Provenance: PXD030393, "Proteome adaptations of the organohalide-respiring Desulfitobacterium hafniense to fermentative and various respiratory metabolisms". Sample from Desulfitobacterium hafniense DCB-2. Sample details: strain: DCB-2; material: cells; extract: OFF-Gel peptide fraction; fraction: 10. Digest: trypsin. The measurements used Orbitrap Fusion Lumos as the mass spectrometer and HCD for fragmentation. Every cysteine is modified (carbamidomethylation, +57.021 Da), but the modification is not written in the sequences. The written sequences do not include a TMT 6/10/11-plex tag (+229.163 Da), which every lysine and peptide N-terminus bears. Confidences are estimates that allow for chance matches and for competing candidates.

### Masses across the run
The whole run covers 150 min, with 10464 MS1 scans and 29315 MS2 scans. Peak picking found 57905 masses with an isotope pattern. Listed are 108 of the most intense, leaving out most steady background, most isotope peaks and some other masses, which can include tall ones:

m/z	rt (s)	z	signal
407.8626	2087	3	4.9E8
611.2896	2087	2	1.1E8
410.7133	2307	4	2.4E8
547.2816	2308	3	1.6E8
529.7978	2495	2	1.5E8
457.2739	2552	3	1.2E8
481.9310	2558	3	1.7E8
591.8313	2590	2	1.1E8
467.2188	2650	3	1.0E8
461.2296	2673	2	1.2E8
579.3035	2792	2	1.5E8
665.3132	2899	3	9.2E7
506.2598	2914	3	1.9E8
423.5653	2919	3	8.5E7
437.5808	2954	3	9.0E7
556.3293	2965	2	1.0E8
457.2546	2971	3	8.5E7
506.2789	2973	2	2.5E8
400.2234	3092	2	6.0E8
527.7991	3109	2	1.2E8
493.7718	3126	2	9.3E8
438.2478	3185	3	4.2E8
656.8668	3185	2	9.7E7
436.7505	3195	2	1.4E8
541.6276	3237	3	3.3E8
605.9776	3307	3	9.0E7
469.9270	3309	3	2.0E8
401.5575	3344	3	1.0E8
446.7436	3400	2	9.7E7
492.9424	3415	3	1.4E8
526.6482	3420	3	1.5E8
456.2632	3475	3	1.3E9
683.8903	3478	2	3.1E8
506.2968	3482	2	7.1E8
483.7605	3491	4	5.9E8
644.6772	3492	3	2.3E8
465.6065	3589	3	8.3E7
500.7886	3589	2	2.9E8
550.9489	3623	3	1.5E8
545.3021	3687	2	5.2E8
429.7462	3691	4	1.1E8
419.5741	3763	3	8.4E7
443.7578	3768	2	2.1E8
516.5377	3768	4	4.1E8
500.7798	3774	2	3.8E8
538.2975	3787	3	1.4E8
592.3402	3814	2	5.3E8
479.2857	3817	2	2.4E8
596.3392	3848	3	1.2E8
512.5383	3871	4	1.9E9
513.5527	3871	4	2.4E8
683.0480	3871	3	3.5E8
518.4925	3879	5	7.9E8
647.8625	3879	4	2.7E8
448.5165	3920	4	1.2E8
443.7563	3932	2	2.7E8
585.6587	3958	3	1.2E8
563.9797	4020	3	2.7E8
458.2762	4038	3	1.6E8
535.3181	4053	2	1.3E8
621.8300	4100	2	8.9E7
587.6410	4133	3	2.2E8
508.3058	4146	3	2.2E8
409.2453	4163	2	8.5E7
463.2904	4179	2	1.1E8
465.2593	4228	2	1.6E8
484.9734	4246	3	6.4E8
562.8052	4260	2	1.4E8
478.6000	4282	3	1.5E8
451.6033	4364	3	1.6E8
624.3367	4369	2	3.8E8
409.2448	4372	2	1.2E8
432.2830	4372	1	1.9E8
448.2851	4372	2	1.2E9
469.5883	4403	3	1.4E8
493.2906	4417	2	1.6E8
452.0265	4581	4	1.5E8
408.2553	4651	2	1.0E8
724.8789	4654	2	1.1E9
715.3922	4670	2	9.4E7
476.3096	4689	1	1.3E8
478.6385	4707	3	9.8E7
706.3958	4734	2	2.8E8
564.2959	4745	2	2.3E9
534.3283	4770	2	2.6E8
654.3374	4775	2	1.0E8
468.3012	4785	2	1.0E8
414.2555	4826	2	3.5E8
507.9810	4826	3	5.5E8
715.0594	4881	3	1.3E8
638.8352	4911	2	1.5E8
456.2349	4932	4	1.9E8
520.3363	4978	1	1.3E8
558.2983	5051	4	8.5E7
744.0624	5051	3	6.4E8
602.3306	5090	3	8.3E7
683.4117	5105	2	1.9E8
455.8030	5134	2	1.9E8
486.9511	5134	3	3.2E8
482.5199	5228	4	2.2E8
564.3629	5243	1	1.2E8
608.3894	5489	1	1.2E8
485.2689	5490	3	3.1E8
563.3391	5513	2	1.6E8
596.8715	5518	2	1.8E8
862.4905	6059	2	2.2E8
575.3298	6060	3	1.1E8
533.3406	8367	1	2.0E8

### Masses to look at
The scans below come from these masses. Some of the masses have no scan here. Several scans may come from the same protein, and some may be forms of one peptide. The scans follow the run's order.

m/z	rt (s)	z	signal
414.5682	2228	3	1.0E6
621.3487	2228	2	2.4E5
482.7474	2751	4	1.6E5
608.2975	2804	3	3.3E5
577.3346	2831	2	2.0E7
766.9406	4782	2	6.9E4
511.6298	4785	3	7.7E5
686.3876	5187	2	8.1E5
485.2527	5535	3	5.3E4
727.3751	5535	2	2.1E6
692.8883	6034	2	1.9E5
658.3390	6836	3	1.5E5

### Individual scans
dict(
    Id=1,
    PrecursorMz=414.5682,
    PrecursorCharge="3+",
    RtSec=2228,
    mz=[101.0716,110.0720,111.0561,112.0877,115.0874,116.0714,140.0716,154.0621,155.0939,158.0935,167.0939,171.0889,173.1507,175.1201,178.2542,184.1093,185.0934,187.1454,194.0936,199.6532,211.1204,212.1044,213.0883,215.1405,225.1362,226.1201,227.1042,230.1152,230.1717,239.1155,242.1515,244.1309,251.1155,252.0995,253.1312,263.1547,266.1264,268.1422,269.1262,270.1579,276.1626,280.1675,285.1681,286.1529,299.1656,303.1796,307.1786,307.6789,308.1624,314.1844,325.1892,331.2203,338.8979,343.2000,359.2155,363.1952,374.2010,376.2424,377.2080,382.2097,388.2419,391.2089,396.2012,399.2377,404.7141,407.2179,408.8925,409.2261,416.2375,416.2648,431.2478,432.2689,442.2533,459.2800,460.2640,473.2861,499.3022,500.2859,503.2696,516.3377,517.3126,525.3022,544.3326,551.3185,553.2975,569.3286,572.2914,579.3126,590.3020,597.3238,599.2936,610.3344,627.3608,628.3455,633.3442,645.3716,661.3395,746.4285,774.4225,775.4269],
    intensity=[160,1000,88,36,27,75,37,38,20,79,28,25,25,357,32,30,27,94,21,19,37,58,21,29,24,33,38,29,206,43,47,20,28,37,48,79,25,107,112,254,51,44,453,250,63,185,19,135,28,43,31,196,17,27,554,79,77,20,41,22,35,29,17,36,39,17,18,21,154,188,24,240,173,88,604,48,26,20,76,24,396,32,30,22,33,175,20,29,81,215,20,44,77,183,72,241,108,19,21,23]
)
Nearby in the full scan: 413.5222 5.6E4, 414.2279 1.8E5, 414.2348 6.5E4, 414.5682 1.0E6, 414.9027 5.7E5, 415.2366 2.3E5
Match: Q(deam)THQTIQR
Estimated confidence: 0.99
From: Leucine--tRNA ligase (leuS, B8FUR3)
Ions assigned:
imm(Q): 101.0716
imm(H): 110.0720
imm(R-NH3): 112.0877
y1-NH3: 158.0935
y1: 175.1201
internal TI-CO: 187.1454
internal TH-CO: 211.1204
internal QT-H2O: 212.1044
internal TI: 215.1405
internal QT: 230.1152
whole tag: 230.1717
internal TH: 239.1155
internal IQ: 242.1515
internal HQ: 266.1264
y2-H2O: 285.1681
y2-NH3: 286.1529
b3^2+: 299.1656
y2: 303.1796
y5-H2O^2+: 314.1844
internal QTI-H2O: 325.1892
a1: 331.2203
internal QTI: 343.2000
b1: 359.2155
b4^2+: 363.1952
y3-NH3: 399.2377
b5-H2O^2+: 404.7141
p-NH3^3+: 408.8925
p-NH3^3+ 13C: 409.2261
y3: 416.2648
a2: 432.2689
b2-H2O: 442.2533
b2: 460.2640
y4-H2O: 499.3022
y4-NH3: 500.2859
y4: 517.3126
a3: 569.3286
b3-H2O: 579.3126
b3: 597.3238
y5-H2O: 627.3608
y5-NH3: 628.3455
y5: 645.3716

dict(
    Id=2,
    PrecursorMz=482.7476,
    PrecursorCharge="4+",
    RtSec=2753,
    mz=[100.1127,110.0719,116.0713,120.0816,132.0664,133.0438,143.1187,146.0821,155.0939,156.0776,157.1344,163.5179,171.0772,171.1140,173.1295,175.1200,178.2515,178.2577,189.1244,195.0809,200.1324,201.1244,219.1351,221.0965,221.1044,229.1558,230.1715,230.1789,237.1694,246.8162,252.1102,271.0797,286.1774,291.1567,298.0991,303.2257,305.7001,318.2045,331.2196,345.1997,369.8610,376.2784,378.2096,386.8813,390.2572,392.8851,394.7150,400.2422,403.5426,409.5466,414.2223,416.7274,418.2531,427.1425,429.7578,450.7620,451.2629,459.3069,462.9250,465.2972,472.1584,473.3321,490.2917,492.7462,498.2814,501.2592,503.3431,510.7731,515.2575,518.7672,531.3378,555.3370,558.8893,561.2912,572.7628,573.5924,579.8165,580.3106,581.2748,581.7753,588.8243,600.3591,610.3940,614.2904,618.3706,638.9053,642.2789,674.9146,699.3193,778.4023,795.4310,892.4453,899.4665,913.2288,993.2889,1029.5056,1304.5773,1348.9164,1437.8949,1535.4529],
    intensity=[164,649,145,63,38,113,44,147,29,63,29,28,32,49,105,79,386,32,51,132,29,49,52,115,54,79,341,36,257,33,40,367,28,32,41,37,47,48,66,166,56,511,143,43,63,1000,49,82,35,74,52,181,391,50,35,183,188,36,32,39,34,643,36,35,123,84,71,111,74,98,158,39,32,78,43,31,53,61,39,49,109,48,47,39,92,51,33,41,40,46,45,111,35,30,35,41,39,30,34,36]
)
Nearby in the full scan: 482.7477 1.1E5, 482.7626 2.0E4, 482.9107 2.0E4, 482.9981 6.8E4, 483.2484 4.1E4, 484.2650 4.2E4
Match: TSISCNHCEHPK
Estimated confidence: 0.99
From: Dimethylsulfoxide reductase, chain B (Dhaf_0289, B8G0T8)
Ions assigned:
imm(H): 110.0719
imm(C(cam)): 133.0438
whole tag: 230.1715
y2^2+: 237.1694
a1: 303.2257
y3^2+: 305.7001
b1: 331.2196
y1: 376.2784
a2: 390.2572
b2-H2O: 400.2422
b2: 418.2531
internal HCE: 427.1425
y2: 473.3321
a3: 503.3431
b7^2+: 515.2575
y6^2+: 518.7672
b3: 531.3378
b4-H2O: 600.3591
y3: 610.3940
b4: 618.3706
y9^2+: 699.3193
b5: 778.4023
b6: 892.4453
y5: 899.4665
b7: 1029.5056

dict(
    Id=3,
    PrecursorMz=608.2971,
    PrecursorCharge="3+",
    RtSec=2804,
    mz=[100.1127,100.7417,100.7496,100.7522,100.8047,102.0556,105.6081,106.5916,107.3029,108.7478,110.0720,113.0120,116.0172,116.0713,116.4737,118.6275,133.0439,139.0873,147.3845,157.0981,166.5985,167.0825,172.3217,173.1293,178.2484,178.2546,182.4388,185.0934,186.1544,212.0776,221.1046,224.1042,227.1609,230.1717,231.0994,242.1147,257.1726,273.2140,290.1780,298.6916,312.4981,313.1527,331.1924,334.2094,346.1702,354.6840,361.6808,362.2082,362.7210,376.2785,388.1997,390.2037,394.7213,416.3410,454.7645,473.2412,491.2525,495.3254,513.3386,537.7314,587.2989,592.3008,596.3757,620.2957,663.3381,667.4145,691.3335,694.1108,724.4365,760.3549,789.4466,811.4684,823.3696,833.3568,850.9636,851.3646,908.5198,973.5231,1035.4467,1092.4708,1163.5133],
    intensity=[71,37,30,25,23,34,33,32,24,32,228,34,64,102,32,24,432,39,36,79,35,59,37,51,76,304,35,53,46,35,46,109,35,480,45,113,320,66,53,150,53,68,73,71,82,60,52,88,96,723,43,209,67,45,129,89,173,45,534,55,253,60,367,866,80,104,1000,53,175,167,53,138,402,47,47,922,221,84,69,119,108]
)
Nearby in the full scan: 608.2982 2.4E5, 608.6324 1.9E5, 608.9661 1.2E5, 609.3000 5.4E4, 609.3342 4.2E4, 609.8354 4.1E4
Match: CTEACPSGAM(ox)HK
Estimated confidence: 0.99
From: Dimethylsulfoxide reductase, chain B (Dhaf_0289, B8G0T8)
Ions assigned:
imm(E): 102.0556
imm(H): 110.0720
imm(C(cam)): 133.0439
internal PS-CO: 157.0981
internal PS-H2O: 167.0825
internal PS: 185.0934
internal PSG-H2O: 224.1042
whole tag: 230.1717
internal TE: 231.0994
internal PSG: 242.1147
y2^2+: 257.1726
internal PSGA: 313.1527
a1: 362.2082
y5-CH4SO^2+: 362.7210
y1: 376.2785
b1: 390.2037
y5^2+: 394.7213
b2-H2O: 473.2412
b2: 491.2525
y2-H2O: 495.3254
y2: 513.3386
a3: 592.3008
y3-CH4SO: 596.3757
b3: 620.2957
a4: 663.3381
y4-CH4SO: 667.4145
b4: 691.3335
y5-CH4SO: 724.4365
y6-CH4SO: 811.4684
a5: 823.3696
b5-H2O: 833.3568
b5: 851.3646
y7-CH4SO: 908.5198
b7: 1035.4467
b8: 1092.4708
b9: 1163.5133

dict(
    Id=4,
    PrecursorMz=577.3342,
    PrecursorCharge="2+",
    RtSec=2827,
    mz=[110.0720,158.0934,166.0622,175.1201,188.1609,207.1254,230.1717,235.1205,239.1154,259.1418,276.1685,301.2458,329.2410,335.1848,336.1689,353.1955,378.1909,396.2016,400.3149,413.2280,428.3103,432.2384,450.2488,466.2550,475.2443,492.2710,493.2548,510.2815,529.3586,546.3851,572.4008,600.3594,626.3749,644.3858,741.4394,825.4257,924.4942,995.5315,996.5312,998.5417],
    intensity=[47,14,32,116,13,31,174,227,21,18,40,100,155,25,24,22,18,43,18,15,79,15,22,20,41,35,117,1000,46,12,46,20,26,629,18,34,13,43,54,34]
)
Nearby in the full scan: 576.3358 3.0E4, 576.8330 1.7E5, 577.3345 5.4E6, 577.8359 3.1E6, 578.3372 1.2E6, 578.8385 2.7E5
Match: VVTDPHTR
Estimated confidence: 0.99
From: Cytoplasmic chaperone TorD family protein (Dhaf_4691, B8FXT7)
Ions assigned:
imm(H): 110.0720
y1-NH3: 158.0934
y1: 175.1201
internal PH-CO: 207.1254
whole tag: 230.1717
internal PH: 235.1205
internal HT: 239.1154
y2-NH3: 259.1418
y2: 276.1685
a1: 301.2458
b1: 329.2410
internal PHT: 336.1689
y3-NH3: 396.2016
a2: 400.3149
y3: 413.2280
b2: 428.3103
y4-H2O: 492.2710
y4-NH3: 493.2548
y4: 510.2815
b3: 529.3586
b4-H2O: 626.3749
b4: 644.3858
b5: 741.4394
y7: 825.4257

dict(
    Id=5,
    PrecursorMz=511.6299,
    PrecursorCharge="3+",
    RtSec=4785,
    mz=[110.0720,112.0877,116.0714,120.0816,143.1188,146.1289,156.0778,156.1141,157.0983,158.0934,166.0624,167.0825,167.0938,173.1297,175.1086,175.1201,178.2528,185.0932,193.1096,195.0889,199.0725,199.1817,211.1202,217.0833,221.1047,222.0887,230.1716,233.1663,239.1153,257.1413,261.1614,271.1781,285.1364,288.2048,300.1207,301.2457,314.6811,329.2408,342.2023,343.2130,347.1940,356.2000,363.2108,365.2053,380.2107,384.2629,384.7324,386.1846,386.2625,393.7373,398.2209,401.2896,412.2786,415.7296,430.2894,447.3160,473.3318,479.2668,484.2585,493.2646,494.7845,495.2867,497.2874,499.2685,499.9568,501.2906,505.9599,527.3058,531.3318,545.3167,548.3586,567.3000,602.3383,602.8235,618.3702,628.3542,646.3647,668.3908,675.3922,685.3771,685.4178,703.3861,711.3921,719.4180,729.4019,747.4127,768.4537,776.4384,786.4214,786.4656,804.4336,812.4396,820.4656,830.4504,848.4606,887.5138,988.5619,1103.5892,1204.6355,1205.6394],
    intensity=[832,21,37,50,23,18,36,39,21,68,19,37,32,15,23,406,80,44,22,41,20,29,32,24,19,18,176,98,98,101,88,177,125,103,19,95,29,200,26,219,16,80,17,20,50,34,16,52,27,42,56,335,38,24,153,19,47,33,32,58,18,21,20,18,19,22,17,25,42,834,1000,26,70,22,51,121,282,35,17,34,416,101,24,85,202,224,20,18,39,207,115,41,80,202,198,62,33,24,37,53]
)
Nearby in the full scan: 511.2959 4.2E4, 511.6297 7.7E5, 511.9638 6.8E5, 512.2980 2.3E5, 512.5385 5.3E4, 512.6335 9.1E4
Match: VTDTTTHFILR
Estimated confidence: 0.99
From: Transcriptional regulator, AsnC family (Dhaf_2404, B8FTJ8)
Ions assigned:
imm(H): 110.0720
imm(R-NH3): 112.0877
imm(F): 120.0816
y1-NH3: 158.0934
y1: 175.1201
internal TD-H2O: 199.0725
internal TH-CO: 211.1202
internal TD: 217.0833
internal TH-H2O: 221.1047
whole tag: 230.1716
internal FI-CO: 233.1663
internal TH: 239.1153
internal HF-CO: 257.1413
internal FI: 261.1614
y2-NH3: 271.1781
internal HF: 285.1364
y2: 288.2048
a1: 301.2457
b1: 329.2408
y5^2+: 343.2130
y3-NH3: 384.2629
y6-H2O^2+: 384.7324
internal THF: 386.1846
y6^2+: 393.7373
internal HFI: 398.2209
y3: 401.2896
b2-H2O: 412.2786
b2: 430.2894
b7-H2O^2+: 484.2585
b7^2+: 493.2646
y8^2+: 494.7845
y8^2+ 13C: 495.2867
internal THFI: 499.2685
b3-H2O: 527.3058
y4-NH3: 531.3318
b3: 545.3167
y4: 548.3586
y10^2+: 602.8235
a4: 618.3702
b4-H2O: 628.3542
b4: 646.3647
y5-NH3: 668.3908
y5: 685.4178
a5: 719.4180
b5-H2O: 729.4019
b5: 747.4127
y6-H2O: 768.4537
y6: 786.4656
a6: 820.4656
b6-H2O: 830.4504
b6: 848.4606
y7: 887.5138
y8: 988.5619
y9: 1103.5892
y10: 1204.6355
y10 13C: 1205.6394

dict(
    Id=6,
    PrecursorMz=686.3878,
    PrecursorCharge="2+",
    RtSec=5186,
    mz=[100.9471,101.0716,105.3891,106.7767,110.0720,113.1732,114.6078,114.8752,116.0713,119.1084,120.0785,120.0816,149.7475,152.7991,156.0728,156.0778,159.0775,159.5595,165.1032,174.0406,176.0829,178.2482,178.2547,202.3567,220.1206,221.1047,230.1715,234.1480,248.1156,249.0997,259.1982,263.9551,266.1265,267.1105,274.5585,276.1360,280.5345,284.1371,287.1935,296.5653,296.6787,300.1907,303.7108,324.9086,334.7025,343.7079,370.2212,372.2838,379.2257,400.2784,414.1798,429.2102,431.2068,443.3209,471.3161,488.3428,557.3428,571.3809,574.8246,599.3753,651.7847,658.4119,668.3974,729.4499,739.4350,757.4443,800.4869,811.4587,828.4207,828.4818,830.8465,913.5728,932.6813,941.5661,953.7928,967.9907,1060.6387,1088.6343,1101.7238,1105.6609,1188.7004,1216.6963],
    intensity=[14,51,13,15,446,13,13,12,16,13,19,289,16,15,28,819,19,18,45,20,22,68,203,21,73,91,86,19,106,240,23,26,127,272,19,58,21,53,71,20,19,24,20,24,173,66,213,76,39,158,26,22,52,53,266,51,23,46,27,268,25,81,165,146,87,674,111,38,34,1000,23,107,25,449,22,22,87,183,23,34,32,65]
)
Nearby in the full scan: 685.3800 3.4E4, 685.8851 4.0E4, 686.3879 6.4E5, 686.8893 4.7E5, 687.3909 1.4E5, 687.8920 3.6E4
Match: GLAQSAALFQH
Estimated confidence: 0.99
From: N(6)-L-threonylcarbamoyladenine synthase (Dhaf_3503, B8FQ60)
Ions assigned:
imm(Q): 101.0716
imm(H): 110.0720
imm(F): 120.0816
y1: 156.0778
internal SA: 159.0775
whole tag: 230.1715
a1: 259.1982
y2-H2O: 266.1265
y2-NH3: 267.1105
internal FQ: 276.1360
y2: 284.1371
b1: 287.1935
a2: 372.2838
b2: 400.2784
y3-NH3: 414.1798
y3: 431.2068
a3: 443.3209
b3: 471.3161
a4: 571.3809
b4: 599.3753
b5-H2O: 668.3974
a6: 729.4499
b6-H2O: 739.4350
b6: 757.4443
a7: 800.4869
b7-NH3: 811.4587
b7: 828.4818
a8: 913.5728
b8: 941.5661
a9: 1060.6387
b9: 1088.6343
a10: 1188.7004
b10: 1216.6963

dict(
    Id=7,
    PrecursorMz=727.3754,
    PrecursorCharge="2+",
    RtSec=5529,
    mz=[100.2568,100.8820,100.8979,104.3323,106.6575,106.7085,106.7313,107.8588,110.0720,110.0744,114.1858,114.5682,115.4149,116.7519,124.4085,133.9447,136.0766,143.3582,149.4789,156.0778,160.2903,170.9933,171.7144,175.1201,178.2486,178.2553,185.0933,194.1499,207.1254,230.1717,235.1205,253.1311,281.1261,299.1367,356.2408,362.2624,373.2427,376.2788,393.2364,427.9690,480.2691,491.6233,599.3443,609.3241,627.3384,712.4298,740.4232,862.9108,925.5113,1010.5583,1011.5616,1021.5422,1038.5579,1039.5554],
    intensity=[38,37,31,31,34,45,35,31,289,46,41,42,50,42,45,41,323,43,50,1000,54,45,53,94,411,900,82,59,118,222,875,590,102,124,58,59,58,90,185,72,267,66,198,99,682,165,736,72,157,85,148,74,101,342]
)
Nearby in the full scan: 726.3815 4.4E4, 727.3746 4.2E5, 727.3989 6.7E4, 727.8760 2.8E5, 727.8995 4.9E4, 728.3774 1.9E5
Match: YSFLPSNYPH
Estimated confidence: 0.99
From: Cytoplasmic chaperone TorD family protein (Dhaf_4691, B8FXT7)
Ions assigned:
imm(H): 110.0720
imm(Y): 136.0766
y1: 156.0778
internal PS: 185.0933
whole tag: 230.1717
y2-H2O: 235.1205
y2: 253.1311
internal PSN-H2O: 281.1261
internal PSN: 299.1367
b1: 393.2364
b2: 480.2691
a3: 599.3443
b3-H2O: 609.3241
b3: 627.3384
a4: 712.4298
b4: 740.4232
a7: 1010.5583
b7: 1038.5579

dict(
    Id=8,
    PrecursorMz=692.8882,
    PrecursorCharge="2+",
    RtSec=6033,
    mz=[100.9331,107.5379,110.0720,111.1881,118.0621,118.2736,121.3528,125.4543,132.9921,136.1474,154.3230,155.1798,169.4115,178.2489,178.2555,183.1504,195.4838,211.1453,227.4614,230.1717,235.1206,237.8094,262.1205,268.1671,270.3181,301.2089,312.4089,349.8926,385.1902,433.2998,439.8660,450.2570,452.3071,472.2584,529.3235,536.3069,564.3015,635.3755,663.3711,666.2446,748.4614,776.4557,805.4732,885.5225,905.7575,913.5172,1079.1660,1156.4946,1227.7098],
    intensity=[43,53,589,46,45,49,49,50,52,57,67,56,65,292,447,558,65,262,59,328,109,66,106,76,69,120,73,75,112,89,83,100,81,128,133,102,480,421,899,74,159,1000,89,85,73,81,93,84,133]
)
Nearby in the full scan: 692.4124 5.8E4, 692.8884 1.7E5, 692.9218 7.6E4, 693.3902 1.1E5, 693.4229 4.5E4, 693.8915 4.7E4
Match: GYNVLHPIGW
Estimated confidence: 0.98
From: Leucine--tRNA ligase (leuS, B8FUR3)
Ions assigned:
imm(H): 110.0720
internal PI-CO: 183.1504
internal PI: 211.1453
whole tag: 230.1717
internal HP: 235.1206
y2: 262.1205
internal PIG: 268.1671
b2: 450.2570
y4: 472.2584
a3: 536.3069
b3: 564.3015
a4: 635.3755
b4: 663.3711
a5: 748.4614
b5: 776.4557
a6: 885.5225
b6: 913.5172

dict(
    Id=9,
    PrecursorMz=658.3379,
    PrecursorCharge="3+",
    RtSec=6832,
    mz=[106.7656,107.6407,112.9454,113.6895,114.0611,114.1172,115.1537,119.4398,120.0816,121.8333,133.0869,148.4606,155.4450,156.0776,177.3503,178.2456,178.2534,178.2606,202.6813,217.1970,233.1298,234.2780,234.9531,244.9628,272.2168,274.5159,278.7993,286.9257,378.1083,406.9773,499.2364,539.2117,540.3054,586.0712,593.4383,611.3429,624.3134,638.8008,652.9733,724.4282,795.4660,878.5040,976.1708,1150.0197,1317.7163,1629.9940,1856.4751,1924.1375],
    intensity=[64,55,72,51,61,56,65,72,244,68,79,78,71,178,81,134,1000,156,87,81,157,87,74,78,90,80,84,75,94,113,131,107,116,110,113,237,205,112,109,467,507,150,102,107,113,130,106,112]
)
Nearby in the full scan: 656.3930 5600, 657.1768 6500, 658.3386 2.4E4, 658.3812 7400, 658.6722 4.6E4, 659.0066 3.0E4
Match: FYALAM(ox)FPYPSGNLH
Estimated confidence: 0.70
Other possibilities: FYALAMFP(ox)YPSGNLH (0.10); something else (0.20)
From: Leucine--tRNA ligase (leuS, B8FUR3), if the peptide is right
Ions assigned for the first candidate:
imm(F): 120.0816
y1: 156.0776
b2: 540.3054
b3: 611.3429
y6: 624.3134
b4: 724.4282
b5: 795.4660
b6-CH4SO: 878.5040

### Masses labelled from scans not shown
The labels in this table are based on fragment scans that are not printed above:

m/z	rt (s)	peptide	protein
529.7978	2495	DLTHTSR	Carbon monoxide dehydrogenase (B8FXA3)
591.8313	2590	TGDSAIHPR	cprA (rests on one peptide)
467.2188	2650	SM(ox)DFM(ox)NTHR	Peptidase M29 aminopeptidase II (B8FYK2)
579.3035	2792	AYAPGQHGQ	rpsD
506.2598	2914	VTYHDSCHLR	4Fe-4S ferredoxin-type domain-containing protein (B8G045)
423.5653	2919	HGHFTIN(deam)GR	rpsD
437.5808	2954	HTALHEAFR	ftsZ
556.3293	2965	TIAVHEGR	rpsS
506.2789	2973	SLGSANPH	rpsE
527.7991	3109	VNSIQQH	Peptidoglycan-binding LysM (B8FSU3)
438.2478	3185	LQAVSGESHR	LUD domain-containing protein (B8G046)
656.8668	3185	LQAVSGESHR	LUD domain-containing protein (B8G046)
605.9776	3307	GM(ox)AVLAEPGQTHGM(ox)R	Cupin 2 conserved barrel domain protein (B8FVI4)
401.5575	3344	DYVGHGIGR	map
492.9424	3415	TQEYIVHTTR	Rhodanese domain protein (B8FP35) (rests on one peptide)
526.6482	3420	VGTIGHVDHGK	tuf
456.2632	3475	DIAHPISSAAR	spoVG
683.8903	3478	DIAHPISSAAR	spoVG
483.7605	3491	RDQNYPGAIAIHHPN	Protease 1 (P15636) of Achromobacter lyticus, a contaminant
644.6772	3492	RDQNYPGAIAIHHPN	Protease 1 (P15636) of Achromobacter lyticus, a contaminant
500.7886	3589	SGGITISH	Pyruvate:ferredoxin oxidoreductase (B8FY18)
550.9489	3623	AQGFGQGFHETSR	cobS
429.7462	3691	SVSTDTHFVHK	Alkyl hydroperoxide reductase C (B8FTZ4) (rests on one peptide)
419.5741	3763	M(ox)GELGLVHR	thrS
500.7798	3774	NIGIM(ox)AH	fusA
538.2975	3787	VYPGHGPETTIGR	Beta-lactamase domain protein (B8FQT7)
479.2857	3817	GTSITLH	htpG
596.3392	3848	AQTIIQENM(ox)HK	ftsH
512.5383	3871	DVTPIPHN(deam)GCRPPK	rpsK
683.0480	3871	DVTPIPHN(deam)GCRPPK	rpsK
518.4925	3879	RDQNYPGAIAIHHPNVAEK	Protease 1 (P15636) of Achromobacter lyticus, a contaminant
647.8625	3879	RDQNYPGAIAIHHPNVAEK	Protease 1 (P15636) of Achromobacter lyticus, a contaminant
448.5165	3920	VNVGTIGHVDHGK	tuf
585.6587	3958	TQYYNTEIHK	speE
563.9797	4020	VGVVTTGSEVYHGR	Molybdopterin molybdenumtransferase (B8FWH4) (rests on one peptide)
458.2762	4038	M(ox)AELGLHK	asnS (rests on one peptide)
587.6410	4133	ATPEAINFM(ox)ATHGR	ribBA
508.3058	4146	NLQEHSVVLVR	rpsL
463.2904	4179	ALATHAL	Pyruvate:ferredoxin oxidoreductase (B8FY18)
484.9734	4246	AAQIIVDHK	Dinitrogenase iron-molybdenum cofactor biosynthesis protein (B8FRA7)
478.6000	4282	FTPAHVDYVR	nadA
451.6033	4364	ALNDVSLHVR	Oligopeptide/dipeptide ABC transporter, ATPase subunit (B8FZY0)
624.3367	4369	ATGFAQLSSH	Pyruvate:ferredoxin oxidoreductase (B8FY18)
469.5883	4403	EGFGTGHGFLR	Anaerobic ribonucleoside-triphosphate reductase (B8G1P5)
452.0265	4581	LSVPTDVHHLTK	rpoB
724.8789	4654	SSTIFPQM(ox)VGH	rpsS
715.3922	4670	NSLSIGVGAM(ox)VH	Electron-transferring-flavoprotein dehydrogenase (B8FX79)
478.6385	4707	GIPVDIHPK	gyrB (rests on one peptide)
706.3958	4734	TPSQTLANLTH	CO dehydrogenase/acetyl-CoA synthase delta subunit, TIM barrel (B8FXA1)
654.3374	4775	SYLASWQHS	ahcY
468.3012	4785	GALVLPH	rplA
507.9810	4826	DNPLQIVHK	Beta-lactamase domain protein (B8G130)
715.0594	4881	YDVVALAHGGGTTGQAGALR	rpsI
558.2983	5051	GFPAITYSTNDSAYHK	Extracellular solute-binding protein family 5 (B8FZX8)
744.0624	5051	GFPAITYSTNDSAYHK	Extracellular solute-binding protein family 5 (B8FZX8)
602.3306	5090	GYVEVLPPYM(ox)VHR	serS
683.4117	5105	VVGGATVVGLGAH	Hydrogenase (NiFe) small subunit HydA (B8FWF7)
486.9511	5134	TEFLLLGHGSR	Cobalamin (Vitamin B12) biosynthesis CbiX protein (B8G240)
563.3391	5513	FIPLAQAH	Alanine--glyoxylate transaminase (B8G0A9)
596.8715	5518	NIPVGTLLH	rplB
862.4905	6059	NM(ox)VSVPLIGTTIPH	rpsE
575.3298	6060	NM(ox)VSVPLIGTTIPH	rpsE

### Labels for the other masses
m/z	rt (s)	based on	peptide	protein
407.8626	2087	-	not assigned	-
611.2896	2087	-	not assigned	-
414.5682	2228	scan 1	Q(deam)THQTIQR	leuS
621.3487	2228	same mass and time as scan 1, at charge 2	Q(deam)THQTIQR	leuS
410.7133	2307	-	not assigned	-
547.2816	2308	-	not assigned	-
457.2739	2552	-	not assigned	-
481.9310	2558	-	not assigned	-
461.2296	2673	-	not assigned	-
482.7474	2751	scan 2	TSISCNHCEHPK	Dimethylsulfoxide reductase, chain B (B8G0T8)
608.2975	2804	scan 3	CTEACPSGAM(ox)HK	Dimethylsulfoxide reductase, chain B (B8G0T8)
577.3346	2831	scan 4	VVTDPHTR	Cytoplasmic chaperone TorD family protein (B8FXT7)
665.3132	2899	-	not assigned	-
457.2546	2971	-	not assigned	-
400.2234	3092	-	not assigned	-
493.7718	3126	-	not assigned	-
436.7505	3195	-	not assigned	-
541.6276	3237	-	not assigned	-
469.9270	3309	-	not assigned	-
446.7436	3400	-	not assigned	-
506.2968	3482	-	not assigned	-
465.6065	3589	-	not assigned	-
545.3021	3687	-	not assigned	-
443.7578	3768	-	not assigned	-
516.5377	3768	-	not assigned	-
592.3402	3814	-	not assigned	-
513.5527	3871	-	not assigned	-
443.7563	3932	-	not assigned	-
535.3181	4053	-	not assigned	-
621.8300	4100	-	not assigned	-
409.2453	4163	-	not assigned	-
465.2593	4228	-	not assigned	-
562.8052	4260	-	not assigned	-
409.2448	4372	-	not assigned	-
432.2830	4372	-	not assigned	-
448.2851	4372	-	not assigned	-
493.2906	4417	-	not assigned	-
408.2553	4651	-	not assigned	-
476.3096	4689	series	likely a PEG-type polymer or detergent, in a series 44.026 Da apart in neutral mass	-
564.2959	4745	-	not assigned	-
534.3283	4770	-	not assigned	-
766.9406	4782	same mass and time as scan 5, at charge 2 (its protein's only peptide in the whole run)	VTDTTTHFILR	Transcriptional regulator, AsnC family (B8FTJ8) (rests on one peptide)
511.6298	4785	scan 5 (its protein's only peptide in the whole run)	VTDTTTHFILR	Transcriptional regulator, AsnC family (B8FTJ8) (rests on one peptide)
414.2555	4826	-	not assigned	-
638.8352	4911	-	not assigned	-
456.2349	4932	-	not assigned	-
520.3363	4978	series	likely a PEG-type polymer or detergent, in a series 44.026 Da apart in neutral mass	-
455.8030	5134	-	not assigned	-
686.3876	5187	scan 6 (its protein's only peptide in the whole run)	GLAQSAALFQH	N(6)-L-threonylcarbamoyladenine synthase (B8FQ60) (rests on one peptide)
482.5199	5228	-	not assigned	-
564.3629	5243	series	likely a PEG-type polymer or detergent, in a series 44.026 Da apart in neutral mass	-
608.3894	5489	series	likely a PEG-type polymer or detergent, in a series 44.026 Da apart in neutral mass	-
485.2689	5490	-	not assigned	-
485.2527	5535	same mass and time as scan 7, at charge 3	YSFLPSNYPH	Cytoplasmic chaperone TorD family protein (B8FXT7)
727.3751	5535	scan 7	YSFLPSNYPH	Cytoplasmic chaperone TorD family protein (B8FXT7)
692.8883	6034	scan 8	GYNVLHPIGW	leuS
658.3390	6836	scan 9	FYALAM(ox)FPYPSGNLH (uncertain)	leuS, if the peptide is right
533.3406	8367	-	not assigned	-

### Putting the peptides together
- Scans 1 and 8: 2 peptides of Leucine--tRNA ligase (leuS, B8FUR3). These scans cover residues 70-79 and 671-678 of its 827 residues. Scan 9 may belong here too.
- Scans 2 and 3: 2 peptides of Dimethylsulfoxide reductase, chain B (Dhaf_0289, B8G0T8). These scans cover residues 63-86 of its 189 residues.
- Scans 4 and 7: 2 peptides of Cytoplasmic chaperone TorD family protein (Dhaf_4691, B8FXT7). These scans cover residues 37-44 and 128-137 of its 228 residues.